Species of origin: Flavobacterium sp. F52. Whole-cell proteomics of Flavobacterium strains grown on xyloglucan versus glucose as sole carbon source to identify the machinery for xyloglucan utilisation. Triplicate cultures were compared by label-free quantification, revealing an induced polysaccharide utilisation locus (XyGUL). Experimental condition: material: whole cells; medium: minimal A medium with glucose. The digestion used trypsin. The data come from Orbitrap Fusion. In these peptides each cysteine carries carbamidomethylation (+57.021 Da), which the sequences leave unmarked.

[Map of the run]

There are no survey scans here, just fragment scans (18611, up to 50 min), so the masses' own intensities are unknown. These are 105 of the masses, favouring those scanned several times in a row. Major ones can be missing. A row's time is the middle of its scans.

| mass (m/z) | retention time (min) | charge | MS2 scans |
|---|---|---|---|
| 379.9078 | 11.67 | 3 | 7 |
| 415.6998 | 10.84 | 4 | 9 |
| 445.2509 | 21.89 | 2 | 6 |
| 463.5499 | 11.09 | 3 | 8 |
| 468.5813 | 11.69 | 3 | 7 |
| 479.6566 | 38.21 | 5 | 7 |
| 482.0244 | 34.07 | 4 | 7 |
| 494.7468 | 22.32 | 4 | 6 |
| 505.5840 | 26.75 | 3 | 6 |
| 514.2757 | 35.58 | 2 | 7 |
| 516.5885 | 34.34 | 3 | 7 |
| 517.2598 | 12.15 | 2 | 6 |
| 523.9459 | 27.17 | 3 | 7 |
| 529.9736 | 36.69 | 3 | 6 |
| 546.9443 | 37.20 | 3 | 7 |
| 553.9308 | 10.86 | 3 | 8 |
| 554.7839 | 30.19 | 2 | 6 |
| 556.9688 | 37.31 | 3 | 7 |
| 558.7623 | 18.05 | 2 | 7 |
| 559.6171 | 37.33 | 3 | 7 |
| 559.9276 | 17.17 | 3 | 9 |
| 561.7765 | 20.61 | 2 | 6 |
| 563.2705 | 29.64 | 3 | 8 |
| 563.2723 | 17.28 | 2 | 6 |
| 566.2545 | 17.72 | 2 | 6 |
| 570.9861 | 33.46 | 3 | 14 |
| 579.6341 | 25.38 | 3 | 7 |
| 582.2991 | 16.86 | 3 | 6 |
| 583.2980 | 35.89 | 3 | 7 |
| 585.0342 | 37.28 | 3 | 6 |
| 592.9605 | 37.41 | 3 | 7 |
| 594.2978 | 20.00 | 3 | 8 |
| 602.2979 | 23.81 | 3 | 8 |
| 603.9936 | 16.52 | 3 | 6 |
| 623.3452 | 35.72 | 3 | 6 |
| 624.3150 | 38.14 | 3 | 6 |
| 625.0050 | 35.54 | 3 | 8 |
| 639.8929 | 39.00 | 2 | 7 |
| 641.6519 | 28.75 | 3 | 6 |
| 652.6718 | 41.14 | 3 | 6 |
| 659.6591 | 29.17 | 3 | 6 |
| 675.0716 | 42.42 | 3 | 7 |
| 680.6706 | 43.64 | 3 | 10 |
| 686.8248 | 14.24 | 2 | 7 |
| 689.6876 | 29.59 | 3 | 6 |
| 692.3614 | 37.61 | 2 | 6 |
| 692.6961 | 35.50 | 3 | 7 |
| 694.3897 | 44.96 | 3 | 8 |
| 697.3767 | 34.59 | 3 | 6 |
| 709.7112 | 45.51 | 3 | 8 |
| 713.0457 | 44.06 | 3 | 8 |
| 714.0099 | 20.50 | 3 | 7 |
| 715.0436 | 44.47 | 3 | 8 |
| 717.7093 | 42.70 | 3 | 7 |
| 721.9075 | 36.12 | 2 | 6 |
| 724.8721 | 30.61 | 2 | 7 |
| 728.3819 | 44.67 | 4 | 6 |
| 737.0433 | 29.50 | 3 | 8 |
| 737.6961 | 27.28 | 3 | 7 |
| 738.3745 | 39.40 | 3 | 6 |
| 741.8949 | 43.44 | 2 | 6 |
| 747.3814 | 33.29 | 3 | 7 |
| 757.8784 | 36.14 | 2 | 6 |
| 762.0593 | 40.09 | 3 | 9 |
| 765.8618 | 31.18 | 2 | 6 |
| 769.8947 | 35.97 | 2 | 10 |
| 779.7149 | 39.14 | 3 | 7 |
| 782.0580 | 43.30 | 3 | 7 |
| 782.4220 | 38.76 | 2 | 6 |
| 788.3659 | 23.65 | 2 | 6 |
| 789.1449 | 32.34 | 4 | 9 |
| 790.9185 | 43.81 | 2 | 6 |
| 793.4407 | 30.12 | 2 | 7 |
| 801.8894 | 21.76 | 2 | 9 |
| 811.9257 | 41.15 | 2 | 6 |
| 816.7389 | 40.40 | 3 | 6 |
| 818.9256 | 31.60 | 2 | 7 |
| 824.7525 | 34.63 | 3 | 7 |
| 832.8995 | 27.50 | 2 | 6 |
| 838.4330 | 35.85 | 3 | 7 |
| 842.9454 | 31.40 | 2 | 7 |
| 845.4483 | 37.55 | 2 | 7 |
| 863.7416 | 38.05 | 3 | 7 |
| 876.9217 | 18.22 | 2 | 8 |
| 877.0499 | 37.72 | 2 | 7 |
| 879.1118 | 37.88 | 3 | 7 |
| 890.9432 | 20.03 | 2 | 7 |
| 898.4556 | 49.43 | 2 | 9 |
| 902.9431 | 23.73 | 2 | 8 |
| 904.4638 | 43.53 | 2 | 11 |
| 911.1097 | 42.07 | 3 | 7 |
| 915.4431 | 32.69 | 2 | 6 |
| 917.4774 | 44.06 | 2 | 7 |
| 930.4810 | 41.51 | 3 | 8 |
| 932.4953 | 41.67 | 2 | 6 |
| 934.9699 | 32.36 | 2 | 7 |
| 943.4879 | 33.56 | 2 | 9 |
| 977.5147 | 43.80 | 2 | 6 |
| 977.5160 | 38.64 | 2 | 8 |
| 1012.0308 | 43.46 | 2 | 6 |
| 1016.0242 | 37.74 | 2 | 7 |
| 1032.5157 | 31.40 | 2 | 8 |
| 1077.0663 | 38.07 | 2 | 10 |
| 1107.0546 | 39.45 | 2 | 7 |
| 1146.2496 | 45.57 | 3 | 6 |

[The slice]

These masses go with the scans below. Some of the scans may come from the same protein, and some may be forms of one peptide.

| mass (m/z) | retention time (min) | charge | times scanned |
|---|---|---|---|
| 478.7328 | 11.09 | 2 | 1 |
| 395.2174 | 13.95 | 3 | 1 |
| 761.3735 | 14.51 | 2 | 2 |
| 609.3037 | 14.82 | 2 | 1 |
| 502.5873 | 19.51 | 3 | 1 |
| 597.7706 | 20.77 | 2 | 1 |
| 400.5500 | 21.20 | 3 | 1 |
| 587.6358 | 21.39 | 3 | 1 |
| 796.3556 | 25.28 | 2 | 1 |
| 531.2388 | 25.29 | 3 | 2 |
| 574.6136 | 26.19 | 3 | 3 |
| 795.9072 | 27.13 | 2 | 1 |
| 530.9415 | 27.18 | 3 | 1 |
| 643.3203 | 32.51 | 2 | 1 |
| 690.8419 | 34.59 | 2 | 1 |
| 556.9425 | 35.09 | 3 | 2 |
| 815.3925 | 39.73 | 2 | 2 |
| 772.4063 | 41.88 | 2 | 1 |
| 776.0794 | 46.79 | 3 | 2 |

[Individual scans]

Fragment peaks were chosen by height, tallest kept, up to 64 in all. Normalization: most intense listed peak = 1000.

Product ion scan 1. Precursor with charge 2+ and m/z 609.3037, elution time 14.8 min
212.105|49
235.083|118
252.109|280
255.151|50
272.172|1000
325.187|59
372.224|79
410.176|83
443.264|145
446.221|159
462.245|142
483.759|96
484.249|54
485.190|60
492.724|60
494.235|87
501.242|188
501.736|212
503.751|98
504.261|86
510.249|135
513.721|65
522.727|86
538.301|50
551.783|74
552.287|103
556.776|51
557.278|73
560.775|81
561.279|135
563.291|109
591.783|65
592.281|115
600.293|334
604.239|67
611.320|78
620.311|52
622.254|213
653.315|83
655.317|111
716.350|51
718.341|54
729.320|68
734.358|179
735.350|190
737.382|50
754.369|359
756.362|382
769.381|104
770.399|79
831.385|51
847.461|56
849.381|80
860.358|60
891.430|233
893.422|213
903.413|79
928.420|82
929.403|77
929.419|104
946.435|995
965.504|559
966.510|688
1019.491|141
Proposed sequence: NHPVYYAGPAK picked at isotope +1, probability 0.30; another sequence or form, probability 0.70
Fragment ions: y4 at 372.224, y5 at 443.264, y7 at 769.381, y9 at 965.504, y10(2+) at 551.783, b2 at 252.109, b2-NH3 at 235.083, precursor-NH3(2+) at 600.293, y10(2+)+i at 552.287, y9+i at 966.510
Likely co-fragmented peptide: SIQHTDYISR, 2+, precursor 610.30. Ions: y4 at 538.301, y6 at 754.369, y7 at 891.430, y8 at 1019.491

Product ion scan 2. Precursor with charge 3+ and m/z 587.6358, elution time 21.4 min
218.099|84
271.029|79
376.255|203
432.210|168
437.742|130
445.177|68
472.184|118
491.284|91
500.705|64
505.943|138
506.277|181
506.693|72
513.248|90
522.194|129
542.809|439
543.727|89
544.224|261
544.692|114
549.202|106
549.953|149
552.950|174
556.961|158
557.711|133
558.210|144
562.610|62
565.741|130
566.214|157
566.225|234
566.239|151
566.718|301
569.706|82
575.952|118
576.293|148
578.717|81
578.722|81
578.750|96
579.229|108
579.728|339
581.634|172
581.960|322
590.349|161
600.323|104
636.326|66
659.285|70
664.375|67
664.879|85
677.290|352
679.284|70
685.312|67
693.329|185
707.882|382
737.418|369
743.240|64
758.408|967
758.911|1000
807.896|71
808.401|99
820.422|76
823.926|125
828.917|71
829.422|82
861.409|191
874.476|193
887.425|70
Proposed sequence: NMTSKDPLHFVDTKK, probability 0.99
Fragment ions: y3 at 376.255, y4 at 491.284, y5 at 590.349, y6 at 737.418, y7 at 874.476, y7(2+) at 437.742, y9(2+) at 542.809, y10(2+) at 600.323, y11(2+) at 664.375, y12(2+) at 707.882, y13(2+) at 758.408, y13(3+) at 505.943, y14(2+) at 823.926, b6 at 677.290, b8 at 887.425, b12(2+) at 693.329, b14(2+) at 807.896, b6-H2O at 659.285, a2 at 218.099, precursor-H2O(3+) at 581.634, precursor-NH3(3+) at 581.960, internal TSKD at 432.210, y13(3+)+i at 506.277, y11(2+)+i at 664.879, y13(2+)+i at 758.911, b14(2+)+i at 808.401

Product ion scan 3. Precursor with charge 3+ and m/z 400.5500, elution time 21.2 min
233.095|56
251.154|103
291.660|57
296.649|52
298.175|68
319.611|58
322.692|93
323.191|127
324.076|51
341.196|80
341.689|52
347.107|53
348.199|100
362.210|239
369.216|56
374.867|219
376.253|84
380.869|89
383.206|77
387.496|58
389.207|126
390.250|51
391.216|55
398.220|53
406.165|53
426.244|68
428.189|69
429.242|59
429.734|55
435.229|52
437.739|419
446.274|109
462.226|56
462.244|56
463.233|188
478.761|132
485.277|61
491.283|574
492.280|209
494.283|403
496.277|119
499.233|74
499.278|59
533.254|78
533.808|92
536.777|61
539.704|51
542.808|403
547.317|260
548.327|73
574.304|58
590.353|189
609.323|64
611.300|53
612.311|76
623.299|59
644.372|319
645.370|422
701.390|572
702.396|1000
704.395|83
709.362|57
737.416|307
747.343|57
Against scan 2, the neutral mass is about 561.26 Da lighter. The peaks in common include that scan's y3, y4, y5, y6, y7(2+) and y9(2+).
Proposed sequence: DPLHFVDTKK, probability 0.99
Fragment ions: y3 at 376.253, y4 at 491.283, y5 at 590.353, y6 at 737.416, y6(2+) at 369.216, y7(2+) at 437.739, y8(2+) at 494.283, y9(2+) at 542.808, y9(3+) at 362.210, b4 at 463.233, b6 at 709.362, y8-H2O(2+) at 485.277, y9-H2O(2+) at 533.808, b5-H2O(2+) at 296.649, a3 at 298.175, internal PLH at 348.199, internal LHF at 398.220

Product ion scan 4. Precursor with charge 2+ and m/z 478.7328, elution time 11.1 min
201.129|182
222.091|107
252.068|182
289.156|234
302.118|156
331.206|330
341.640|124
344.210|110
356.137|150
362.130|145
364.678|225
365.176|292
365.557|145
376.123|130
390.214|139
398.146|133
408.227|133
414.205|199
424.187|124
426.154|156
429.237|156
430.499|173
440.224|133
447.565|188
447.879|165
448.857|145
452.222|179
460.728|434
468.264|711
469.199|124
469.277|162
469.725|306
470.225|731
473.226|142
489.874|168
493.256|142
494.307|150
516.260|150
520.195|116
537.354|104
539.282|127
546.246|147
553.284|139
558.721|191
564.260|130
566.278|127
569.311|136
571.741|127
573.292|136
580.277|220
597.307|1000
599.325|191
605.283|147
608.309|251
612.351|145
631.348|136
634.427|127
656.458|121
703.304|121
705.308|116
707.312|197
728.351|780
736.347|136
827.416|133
Proposed sequence: EVMEHGVR, probability 0.99
Fragment ions: y3 at 331.206, y4 at 468.264, y5 at 597.307, y6 at 728.351, y6(2+) at 364.678, y7 at 827.416, y5-NH3 at 580.277, precursor-H2O(2+) at 469.725, precursor-NH3(2+) at 470.225, internal MEH at 398.146

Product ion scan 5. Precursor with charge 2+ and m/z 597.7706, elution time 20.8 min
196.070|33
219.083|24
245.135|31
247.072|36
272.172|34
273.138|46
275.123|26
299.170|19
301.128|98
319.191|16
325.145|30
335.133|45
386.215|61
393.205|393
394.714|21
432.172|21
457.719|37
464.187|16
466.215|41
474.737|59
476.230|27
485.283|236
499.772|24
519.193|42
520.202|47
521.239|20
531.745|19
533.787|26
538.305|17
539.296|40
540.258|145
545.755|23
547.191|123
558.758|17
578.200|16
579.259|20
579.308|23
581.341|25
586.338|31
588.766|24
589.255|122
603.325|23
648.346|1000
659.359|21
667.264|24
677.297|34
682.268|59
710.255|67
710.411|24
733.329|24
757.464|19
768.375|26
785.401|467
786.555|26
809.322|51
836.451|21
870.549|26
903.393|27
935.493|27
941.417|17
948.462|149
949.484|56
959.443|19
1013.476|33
Proposed sequence: DMYHYVNPR, probability 0.99
Fragment ions: y2 at 272.172, y3 at 386.215, y4 at 485.283, y5 at 648.346, y6 at 785.401, y6(2+) at 393.205, y7 at 948.462, y7(2+) at 474.737, y8(2+) at 540.258, b2 at 247.072, b4 at 547.191, b5 at 710.255, b6 at 809.322, y6-NH3 at 768.375, y8-NH3(2+) at 531.745, a2 at 219.083, precursor-H2O(2+) at 588.766, precursor-NH3(2+) at 589.255, internal YH at 301.128, internal YHY at 464.187

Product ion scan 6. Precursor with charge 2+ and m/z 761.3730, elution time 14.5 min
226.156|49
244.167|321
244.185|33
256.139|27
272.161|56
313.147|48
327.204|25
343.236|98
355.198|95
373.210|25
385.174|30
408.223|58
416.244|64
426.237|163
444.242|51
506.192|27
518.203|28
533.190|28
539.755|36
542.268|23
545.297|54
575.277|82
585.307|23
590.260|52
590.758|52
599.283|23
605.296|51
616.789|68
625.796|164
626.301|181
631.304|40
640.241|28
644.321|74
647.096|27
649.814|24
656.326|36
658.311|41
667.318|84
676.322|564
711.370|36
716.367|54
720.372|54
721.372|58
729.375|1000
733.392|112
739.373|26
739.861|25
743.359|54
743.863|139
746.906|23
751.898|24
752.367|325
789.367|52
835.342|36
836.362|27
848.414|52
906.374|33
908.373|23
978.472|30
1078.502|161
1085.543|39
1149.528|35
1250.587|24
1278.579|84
Proposed sequence: GITTATEDKM[+15.9949]DVPK, probability 0.99
Fragment ions: y2 at 244.167, y3 at 343.236, y5 at 605.296, y6 at 733.392, y7 at 848.414, y9 at 1078.502, y9(2+) at 539.755, y10 at 1149.528, y10(2+) at 575.277, y11 at 1250.587, y11(2+) at 625.796, y12(2+) at 676.322, b3 at 272.161, b4 at 373.210, b5 at 444.242, b6 at 545.297, b8 at 789.367, b11(2+) at 590.260, b12 at 1278.579, y2-H2O at 226.156, y6-NH3 at 716.367, y10-CH4SO at 1085.543, y11-H2O(2+) at 616.789, y12-CH4SO(2+) at 644.321, y12-H2O(2+) at 667.318, b4-H2O at 355.198, b5-H2O at 426.237, b7-H2O at 656.326, precursor-CH4SO(2+) at 729.375, precursor-H2O(2+) at 752.367, internal DKM[+15.9949]D at 506.192, b11(2+)+i at 590.758, y11(2+)+i at 626.301

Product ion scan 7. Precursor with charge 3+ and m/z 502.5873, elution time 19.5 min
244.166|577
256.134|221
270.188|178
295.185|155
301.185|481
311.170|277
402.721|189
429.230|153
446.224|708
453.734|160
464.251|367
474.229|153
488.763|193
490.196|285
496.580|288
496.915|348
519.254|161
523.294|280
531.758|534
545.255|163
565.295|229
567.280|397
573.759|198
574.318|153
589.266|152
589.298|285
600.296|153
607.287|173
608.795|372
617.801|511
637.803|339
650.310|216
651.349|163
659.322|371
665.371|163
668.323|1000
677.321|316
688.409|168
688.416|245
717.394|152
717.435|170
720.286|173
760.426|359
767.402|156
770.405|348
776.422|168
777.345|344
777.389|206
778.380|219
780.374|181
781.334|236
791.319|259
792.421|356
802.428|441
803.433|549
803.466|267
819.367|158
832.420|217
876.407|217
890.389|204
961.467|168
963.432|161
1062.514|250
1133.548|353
Against scan 6, the neutral mass is about 15.99 Da lighter. Shared peaks include scan 6's y2. Moved by the same mass, divided by the ion's charge: that scan's y5 to 589.298, y6 to 717.394, y7 to 832.420, y9 to 1062.514, y9(2+) to 531.758.
Proposed sequence: GITTATEDKMDVPK, probability 0.99
Fragment ions: y2 at 244.166, y5 at 589.298, y6 at 717.394, y7 at 832.420, y8 at 961.467, y9 at 1062.514, y9(2+) at 531.758, y10 at 1133.548, y10(2+) at 567.280, y11(2+) at 617.801, y12(2+) at 668.323, y11-H2O(2+) at 608.795, y12-H2O(2+) at 659.322, b11-NH3(2+) at 573.759, precursor-H2O(3+) at 496.580, precursor-NH3(3+) at 496.915, internal DKMD at 490.196

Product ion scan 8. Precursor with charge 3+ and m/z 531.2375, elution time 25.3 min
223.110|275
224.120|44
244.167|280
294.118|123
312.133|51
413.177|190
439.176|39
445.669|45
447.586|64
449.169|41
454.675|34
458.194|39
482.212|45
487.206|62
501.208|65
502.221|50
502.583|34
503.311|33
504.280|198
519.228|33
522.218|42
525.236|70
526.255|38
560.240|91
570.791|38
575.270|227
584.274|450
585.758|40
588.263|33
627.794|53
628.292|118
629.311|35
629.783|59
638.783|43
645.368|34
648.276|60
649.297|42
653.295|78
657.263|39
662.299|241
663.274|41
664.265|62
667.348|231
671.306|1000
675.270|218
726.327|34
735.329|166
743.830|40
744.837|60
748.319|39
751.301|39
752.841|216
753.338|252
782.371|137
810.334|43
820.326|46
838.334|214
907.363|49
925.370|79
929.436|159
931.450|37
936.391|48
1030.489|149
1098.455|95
Proposed sequence: SYSSHTFDYPYPK, probability 0.99
Fragment ions: y2 at 244.167, y4 at 504.280, y5 at 667.348, y6 at 782.371, y7 at 929.436, y8 at 1030.489, y9(2+) at 584.274, y10(2+) at 627.794, y11(2+) at 671.306, y12(2+) at 752.841, b6 at 663.274, b7 at 810.334, b8 at 925.370, y9-H2O(2+) at 575.270, y11-H2O(2+) at 662.299, y12-H2O(2+) at 743.830, b8-H2O at 907.363, a2 at 223.110, precursor-H2O(3+) at 525.236, internal SSH-H2O at 294.118, internal SSH at 312.133, internal SSHT at 413.177, internal HTFD at 501.208, y12(2+)+i at 753.338

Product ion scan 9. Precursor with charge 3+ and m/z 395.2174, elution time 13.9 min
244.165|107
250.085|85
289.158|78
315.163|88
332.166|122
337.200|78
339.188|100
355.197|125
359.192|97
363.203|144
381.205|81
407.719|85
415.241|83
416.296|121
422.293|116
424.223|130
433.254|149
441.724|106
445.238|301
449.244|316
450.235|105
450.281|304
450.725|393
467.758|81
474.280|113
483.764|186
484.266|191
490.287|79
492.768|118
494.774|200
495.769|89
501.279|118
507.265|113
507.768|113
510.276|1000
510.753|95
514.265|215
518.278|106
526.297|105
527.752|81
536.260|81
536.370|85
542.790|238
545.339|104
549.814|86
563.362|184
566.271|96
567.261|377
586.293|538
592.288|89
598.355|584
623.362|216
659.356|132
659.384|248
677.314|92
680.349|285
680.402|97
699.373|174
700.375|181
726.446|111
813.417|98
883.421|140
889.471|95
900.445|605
Proposed sequence: VAISNLHSNTK, probability 0.99
Fragment ions: y4 at 449.244, y5 at 586.293, y6 at 699.373, y7 at 813.417, y8 at 900.445, y8(2+) at 450.725, y9(2+) at 507.265, y10(2+) at 542.790, b6 at 598.355, y8-NH3 at 883.421, y8-H2O(2+) at 441.724, b10-H2O(2+) at 510.276, b10-NH3(2+) at 510.753, internal ISN at 315.163, y9(2+)+i at 507.768

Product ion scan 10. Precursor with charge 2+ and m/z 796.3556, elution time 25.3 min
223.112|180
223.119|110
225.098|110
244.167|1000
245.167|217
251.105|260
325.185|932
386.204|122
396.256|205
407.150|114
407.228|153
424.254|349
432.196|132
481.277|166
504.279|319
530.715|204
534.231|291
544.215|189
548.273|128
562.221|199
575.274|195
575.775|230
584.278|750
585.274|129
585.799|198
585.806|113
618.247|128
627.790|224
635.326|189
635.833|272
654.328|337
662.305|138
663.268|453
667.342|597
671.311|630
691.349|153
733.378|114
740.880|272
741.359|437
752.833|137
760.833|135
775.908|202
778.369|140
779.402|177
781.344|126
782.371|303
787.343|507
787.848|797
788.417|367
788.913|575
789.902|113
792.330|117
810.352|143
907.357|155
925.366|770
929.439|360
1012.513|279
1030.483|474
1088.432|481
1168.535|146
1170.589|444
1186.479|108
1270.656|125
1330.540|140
The same neutral mass as scan 8, at another charge and at about the same time. The peaks in common include scan 8's y5, y6, y7, y8, y9(2+), y10(2+), y11(2+) and y12(2+).
Proposed sequence: SYSSHTFDYPYPK, probability 0.99
Fragment ions: y2 at 244.167, y3 at 407.228, y4 at 504.279, y5 at 667.342, y6 at 782.371, y7 at 929.439, y8 at 1030.483, y9(2+) at 584.278, y10(2+) at 627.790, y11(2+) at 671.311, y12(2+) at 752.833, b2 at 251.105, b5 at 562.221, b6 at 663.268, b7 at 810.352, b8 at 925.366, b9 at 1088.432, y9-H2O(2+) at 575.274, y9-NH3(2+) at 575.775, y11-H2O(2+) at 662.305, b4-H2O at 407.150, b5-H2O at 544.215, b7-H2O at 792.330, b8-H2O at 907.357, b11-H2O at 1330.540, a5 at 534.231, precursor-H2O(2+) at 787.343, precursor-NH3(2+) at 787.848, internal SH at 225.098

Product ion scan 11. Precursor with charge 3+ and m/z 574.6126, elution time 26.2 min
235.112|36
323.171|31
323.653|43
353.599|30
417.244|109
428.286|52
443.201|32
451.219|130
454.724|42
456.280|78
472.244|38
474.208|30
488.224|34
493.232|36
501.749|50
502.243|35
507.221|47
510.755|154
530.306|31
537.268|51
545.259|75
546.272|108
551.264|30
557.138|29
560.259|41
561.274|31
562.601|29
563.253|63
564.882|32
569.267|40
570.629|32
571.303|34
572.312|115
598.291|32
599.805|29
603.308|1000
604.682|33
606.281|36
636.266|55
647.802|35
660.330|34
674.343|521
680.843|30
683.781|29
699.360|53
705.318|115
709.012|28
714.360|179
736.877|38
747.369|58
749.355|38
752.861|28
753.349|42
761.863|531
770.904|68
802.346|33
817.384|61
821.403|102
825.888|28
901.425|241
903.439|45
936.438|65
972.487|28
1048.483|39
Proposed sequence: VKDIDQSDFAGEIER, probability 0.99
Fragment ions: y3 at 417.244, y5 at 603.308, y6 at 674.343, y7 at 821.403, y8 at 936.438, b4 at 456.280, b5 at 571.303, b6 at 699.360, b8 at 901.425, b8(2+) at 451.219, b9 at 1048.483, b10(2+) at 560.259, b10-H2O(2+) at 551.264, a4 at 428.286

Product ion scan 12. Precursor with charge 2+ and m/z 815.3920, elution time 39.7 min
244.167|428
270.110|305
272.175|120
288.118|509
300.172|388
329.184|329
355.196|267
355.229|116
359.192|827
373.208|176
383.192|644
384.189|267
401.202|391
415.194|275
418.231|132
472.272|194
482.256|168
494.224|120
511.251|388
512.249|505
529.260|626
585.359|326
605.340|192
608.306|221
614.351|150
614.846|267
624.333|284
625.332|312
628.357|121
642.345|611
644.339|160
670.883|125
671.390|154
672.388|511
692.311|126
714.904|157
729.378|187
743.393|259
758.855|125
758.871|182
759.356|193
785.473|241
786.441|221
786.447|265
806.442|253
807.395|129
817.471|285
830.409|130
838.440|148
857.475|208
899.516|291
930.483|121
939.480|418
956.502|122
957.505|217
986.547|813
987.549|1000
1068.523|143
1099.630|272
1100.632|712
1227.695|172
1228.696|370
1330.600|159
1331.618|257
Proposed sequence: IWDFETQDLTYAK, probability 0.90
Fragment ions: y4 at 482.256, y7 at 838.440, y8 at 939.480, y9 at 1068.523, y10(2+) at 608.306, y11 at 1330.600, y12(2+) at 758.855, b2 at 300.172, b3 at 415.194, a2 at 272.175, y12(2+)+i at 759.356

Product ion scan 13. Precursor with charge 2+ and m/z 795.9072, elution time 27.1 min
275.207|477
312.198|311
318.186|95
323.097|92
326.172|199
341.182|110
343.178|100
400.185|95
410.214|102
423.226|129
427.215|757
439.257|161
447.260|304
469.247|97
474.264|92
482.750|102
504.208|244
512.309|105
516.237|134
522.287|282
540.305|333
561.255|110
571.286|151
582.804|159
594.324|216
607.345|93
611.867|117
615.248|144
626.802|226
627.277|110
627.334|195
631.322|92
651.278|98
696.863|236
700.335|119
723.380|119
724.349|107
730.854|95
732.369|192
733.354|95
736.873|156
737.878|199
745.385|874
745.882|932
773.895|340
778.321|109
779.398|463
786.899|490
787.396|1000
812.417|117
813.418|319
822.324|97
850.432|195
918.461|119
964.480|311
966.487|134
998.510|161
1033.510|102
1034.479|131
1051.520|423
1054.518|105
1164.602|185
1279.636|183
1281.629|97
Proposed sequence: TPIDLSNAGGAFGDKK, probability 0.99
Fragment ions: y2 at 275.207, y4 at 447.260, y5 at 594.324, y8 at 779.398, y9 at 850.432, y10 at 964.480, y10(2+) at 482.750, y11 at 1051.520, y12 at 1164.602, y12(2+) at 582.804, y13 at 1279.636, y14(2+) at 696.863, y15(2+) at 745.385, b3 at 312.198, b4 at 427.215, b5 at 540.305, b6 at 627.334, b8 at 812.417, y11-H2O at 1033.510, y11-NH3 at 1034.479, y13-H2O(2+) at 631.322, y15-NH3(2+) at 736.873, b5-H2O at 522.287, b7-H2O at 723.380, b7-NH3 at 724.349, a5 at 512.309, precursor-H2O(2+) at 786.899, precursor-NH3(2+) at 787.396, internal PID at 326.172, internal PIDL at 439.257, y15(2+)+i at 745.882

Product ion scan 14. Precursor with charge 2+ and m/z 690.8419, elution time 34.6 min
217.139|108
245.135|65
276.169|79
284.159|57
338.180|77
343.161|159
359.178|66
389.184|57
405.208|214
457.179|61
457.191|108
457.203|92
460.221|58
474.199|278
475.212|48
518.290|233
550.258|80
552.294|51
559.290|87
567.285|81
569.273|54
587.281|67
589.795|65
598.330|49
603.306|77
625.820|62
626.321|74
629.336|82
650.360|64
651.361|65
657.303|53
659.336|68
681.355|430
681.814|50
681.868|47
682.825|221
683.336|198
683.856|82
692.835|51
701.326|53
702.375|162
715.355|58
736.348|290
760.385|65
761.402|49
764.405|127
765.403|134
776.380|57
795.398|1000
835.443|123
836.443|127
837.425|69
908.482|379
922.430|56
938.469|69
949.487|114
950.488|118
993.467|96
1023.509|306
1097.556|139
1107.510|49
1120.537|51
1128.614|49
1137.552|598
Proposed sequence: EPVM[+15.9949]FDKITER, probability 0.80; another sequence or form, probability 0.20
Fragment ions: y3 at 405.208, y4 at 518.290, y7 at 908.482, y10(2+) at 626.321, y9-NH3 at 1137.552
Likely co-fragmented peptide: MLNDLNYLETR, 2+, precursor 691.34. Ions: b4 at 474.199, b5 at 587.281, y5 at 681.355, b6 at 701.326, y6 at 795.398, y8 at 1023.509

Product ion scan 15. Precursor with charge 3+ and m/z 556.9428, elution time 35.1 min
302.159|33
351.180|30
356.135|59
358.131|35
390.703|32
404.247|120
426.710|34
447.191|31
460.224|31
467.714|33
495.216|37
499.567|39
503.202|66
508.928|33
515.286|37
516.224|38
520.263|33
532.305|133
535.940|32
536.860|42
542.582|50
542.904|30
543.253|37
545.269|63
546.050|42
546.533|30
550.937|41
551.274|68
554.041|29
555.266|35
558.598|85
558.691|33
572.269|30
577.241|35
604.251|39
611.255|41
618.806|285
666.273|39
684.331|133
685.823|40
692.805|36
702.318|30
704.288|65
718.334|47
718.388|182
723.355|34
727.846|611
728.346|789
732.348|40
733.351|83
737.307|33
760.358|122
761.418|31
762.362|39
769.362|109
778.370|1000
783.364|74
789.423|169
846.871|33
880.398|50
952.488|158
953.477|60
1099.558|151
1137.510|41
Proposed sequence: LTSMHFYAWQSGLK, probability 0.99
Fragment ions: y4 at 404.247, y5 at 532.305, y6 at 718.388, y7 at 789.423, y8 at 952.488, y9 at 1099.558, y10(2+) at 618.806, y11(2+) at 684.331, y12(2+) at 727.846, y13(2+) at 778.370, b7 at 880.398, b9 at 1137.510, y5-NH3 at 515.286, y6-NH3(2+) at 351.180, y13-H2O(2+) at 769.362, precursor-H2O(3+) at 550.937, precursor-NH3(3+) at 551.274, internal SMH at 356.135, y12(2+)+i at 728.346

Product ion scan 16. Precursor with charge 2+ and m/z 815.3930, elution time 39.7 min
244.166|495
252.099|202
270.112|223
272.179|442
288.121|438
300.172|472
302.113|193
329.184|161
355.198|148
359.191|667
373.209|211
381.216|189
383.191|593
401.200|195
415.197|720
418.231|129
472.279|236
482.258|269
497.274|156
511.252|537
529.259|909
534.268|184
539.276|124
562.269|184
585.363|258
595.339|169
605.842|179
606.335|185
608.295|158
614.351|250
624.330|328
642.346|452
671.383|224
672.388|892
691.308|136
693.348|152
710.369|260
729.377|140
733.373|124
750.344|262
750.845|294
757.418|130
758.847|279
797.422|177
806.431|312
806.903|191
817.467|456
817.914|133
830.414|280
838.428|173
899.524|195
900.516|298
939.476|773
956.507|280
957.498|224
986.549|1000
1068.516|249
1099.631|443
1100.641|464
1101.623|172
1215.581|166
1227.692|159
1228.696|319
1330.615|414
The same precursor as scan 12 and at about the same time. Shared peaks include that scan's b3, y4, y7, y8, y9, y10(2+), y11 and y12(2+).
Proposed sequence: IWDFETQDLTYAK, probability 0.99
Fragment ions: y3 at 381.216, y4 at 482.258, y5 at 595.339, y6 at 710.369, y7 at 838.428, y8 at 939.476, y9 at 1068.516, y10 at 1215.581, y10(2+) at 608.295, y11 at 1330.615, y12(2+) at 758.847, b2 at 300.172, b3 at 415.197, b4 at 562.269, b5 at 691.308, y6-NH3 at 693.348, y12-NH3(2+) at 750.344, a2 at 272.179, a4 at 534.268, y12-NH3(2+)+i at 750.845

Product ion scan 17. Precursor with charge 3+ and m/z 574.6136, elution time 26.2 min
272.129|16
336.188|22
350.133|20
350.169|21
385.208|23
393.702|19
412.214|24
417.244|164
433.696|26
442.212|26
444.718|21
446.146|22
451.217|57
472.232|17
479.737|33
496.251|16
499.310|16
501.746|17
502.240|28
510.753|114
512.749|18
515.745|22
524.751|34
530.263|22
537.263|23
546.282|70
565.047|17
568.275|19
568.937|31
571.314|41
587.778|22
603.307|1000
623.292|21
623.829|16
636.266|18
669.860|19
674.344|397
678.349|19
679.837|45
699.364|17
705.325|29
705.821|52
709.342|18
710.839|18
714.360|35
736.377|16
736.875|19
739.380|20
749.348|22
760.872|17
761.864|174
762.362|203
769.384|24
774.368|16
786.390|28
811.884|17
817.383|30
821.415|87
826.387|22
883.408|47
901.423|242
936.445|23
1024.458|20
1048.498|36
The same precursor as scan 11 and at about the same time. Shared peaks include that scan's b8, b8(2+), b9, y3, y5, y6, y7 and y8.
Proposed sequence: VKDIDQSDFAGEIER, probability 0.99
Fragment ions: y3 at 417.244, y4 at 546.282, y5 at 603.307, y6 at 674.344, y7 at 821.415, y8 at 936.445, y14(2+) at 811.884, b5 at 571.314, b6 at 699.364, b7 at 786.390, b7(2+) at 393.702, b8 at 901.423, b8(2+) at 451.217, b9 at 1048.498, b9(2+) at 524.751, b14(2+) at 774.368, b7-NH3 at 769.384, b8-H2O at 883.408, b8-H2O(2+) at 442.212, b9-H2O(2+) at 515.745, precursor-NH3(3+) at 568.937, internal SDF at 350.133

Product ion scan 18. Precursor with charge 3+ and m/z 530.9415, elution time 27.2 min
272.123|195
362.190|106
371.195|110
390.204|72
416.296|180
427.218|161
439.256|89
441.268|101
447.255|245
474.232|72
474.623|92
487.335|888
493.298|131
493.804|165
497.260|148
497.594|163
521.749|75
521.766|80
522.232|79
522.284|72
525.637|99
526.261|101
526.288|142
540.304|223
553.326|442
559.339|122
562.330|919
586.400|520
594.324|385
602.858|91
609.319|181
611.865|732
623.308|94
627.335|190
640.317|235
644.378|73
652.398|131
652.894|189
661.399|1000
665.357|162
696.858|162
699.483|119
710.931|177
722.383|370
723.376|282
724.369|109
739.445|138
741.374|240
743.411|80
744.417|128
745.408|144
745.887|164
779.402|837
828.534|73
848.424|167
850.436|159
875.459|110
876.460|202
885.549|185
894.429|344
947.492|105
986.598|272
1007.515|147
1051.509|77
Same neutral mass as scan 13, in a different charge state and at about the same time. Shared peaks include that scan's b5, b6, y4, y5, y8, y9, y11 and y14(2+).
Proposed sequence: TPIDLSNAGGAFGDKK, probability 0.99
Fragment ions: y4 at 447.255, y5 at 594.324, y6 at 665.357, y7 at 722.383, y8 at 779.402, y8(2+) at 390.204, y9 at 850.436, y11 at 1051.509, y11(2+) at 526.261, y13(2+) at 640.317, y14(2+) at 696.858, y15(3+) at 497.260, b4 at 427.218, b5 at 540.304, b6 at 627.335, b7 at 741.374, y10-NH3(2+) at 474.232, b6-H2O at 609.319, internal PIDL at 439.256, internal PIDLS at 526.288, y15(3+)+i at 497.594
Likely co-fragmented peptide: DGVVVHTGELVALKR, 3+, precursor 531.64. Ions: b3 at 272.123, b4 at 371.195, y3 at 416.296, y4 at 487.335, y5 at 586.400, y6 at 699.483, y7 at 828.534, y8 at 885.549, b9 at 894.429, y9 at 986.598, b10 at 1007.515

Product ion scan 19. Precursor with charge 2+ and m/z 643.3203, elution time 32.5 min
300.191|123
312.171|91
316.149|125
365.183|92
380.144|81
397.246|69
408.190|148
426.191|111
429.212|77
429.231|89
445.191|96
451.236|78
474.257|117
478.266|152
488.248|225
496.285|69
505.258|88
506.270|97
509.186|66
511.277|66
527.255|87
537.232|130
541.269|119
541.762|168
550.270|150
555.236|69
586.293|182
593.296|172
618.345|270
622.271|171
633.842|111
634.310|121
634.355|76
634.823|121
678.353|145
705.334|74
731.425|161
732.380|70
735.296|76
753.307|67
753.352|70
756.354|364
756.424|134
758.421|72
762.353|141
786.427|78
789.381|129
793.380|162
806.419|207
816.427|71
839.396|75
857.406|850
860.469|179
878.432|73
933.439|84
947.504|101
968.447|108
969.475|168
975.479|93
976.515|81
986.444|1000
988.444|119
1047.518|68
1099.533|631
Proposed sequence: SVIETYDLMSK, probability 0.99
Fragment ions: y3 at 365.183, y4 at 478.266, y5 at 593.296, y6 at 756.354, y7 at 857.406, y7(2+) at 429.212, y8 at 986.444, y9 at 1099.533, y9(2+) at 550.270, b3 at 300.191, b4 at 429.231, y7-H2O at 839.396, y8-H2O at 968.447, y9-H2O(2+) at 541.269, y9-NH3(2+) at 541.762, precursor-H2O(2+) at 634.310, internal TYD at 380.144, internal ETYD at 509.186

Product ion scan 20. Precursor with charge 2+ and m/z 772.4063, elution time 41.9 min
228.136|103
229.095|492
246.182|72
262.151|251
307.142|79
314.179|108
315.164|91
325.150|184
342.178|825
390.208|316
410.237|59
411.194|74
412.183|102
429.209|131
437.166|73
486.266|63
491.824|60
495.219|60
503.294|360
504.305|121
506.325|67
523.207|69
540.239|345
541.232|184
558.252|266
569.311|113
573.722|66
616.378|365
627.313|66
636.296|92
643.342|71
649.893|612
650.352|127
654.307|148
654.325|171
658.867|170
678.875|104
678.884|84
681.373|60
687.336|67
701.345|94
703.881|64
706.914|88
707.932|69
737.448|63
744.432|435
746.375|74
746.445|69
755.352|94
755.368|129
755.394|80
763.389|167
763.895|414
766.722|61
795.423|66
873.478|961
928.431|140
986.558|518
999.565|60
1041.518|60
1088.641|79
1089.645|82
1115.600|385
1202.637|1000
Proposed sequence: NNISEIEQLLQSR, probability 0.99
Fragment ions: y2 at 262.151, y3 at 390.208, y4 at 503.294, y5 at 616.378, y6 at 744.432, y7 at 873.478, y8 at 986.558, y9 at 1115.600, y10 at 1202.637, b2 at 229.095, b3 at 342.178, b4 at 429.209, b5 at 558.252, b8 at 928.431, b9 at 1041.518, y4-NH3 at 486.266, b3-NH3 at 325.150, b4-H2O at 411.194, b4-NH3 at 412.183, b5-H2O at 540.239, b5-NH3 at 541.232, b6-NH3 at 654.307, a3 at 314.179, precursor-NH3(2+) at 763.895, internal NI at 228.136, internal NIS at 315.164

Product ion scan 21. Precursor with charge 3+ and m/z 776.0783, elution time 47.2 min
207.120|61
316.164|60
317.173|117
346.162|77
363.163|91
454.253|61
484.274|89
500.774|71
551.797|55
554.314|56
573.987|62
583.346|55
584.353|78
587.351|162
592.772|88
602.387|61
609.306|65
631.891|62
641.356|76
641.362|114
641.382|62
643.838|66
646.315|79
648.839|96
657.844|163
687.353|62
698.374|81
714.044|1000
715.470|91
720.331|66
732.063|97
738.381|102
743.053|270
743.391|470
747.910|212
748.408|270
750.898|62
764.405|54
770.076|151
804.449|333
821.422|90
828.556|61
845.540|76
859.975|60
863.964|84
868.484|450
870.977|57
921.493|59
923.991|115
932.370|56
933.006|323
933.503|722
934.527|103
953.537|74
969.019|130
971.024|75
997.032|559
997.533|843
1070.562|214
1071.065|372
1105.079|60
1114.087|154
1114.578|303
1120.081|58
Proposed sequence: unassigned

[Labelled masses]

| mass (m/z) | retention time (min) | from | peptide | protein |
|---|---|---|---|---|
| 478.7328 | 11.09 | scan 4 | EVMEHGVR | nrdA |
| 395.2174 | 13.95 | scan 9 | VAISNLHSNTK | nrdA |
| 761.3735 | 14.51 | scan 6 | GITTATEDKM[+15.9949]DVPK | accD |
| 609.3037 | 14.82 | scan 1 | NHPVYYAGPAK picked at isotope +1 (only a guess) | Fumarate hydratase class I (A0A444VWW3), if the peptide is right |
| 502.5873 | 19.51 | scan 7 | GITTATEDKMDVPK | accD |
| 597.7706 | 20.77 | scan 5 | DMYHYVNPR | nrdA |
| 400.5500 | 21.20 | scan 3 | DPLHFVDTKK | accD |
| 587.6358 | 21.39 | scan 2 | NMTSKDPLHFVDTKK | accD |
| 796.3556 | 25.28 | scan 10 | SYSSHTFDYPYPK | Peptidase M1 membrane alanine aminopeptidase domain-containing protein (A0ABY0M6K5) |
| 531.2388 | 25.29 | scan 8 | SYSSHTFDYPYPK | Peptidase M1 membrane alanine aminopeptidase domain-containing protein (A0ABY0M6K5) |
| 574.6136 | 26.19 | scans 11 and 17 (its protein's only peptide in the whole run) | VKDIDQSDFAGEIER | Carbonic anhydrase (A0A444VU60) (rests on one peptide) |
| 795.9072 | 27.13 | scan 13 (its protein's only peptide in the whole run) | TPIDLSNAGGAFGDKK | ABC transporter permease (A0ABY0LAW3) (rests on one peptide) |
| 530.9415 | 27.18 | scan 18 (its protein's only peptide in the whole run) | TPIDLSNAGGAFGDKK | ABC transporter permease (A0ABY0LAW3) (rests on one peptide) |
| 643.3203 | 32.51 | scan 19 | SVIETYDLMSK | nrdA |
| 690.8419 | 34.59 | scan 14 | EPVM[+15.9949]FDKITER (uncertain) | nrdA, if the peptide is right |
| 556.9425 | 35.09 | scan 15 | LTSMHFYAWQSGLK | nrdA |
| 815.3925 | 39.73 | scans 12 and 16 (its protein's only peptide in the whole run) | IWDFETQDLTYAK | KWG Leptospira (A0AAC9GHT4) (rests on one peptide) |
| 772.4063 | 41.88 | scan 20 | NNISEIEQLLQSR | - |
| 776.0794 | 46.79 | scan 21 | unknown | - |

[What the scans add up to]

- Scans 2, 3, 6 and 7: 3 peptides of Acetyl-coenzyme A carboxylase carboxyl transferase subunit beta (accD, A0AAC9CY31, Flavobacterium anhuiense). These scans cover residues 10-23 and 77-91 of its 285 residues.
- Scans 4, 5, 9, 15 and 19: 5 peptides of Ribonucleoside-diphosphate reductase (nrdA, A0AAC9D1U4, Flavobacterium anhuiense). These scans cover residues 80-90, 99-107, 184-194, 588-595 and 721-734 of its 797 residues. Scan 14 may belong here too.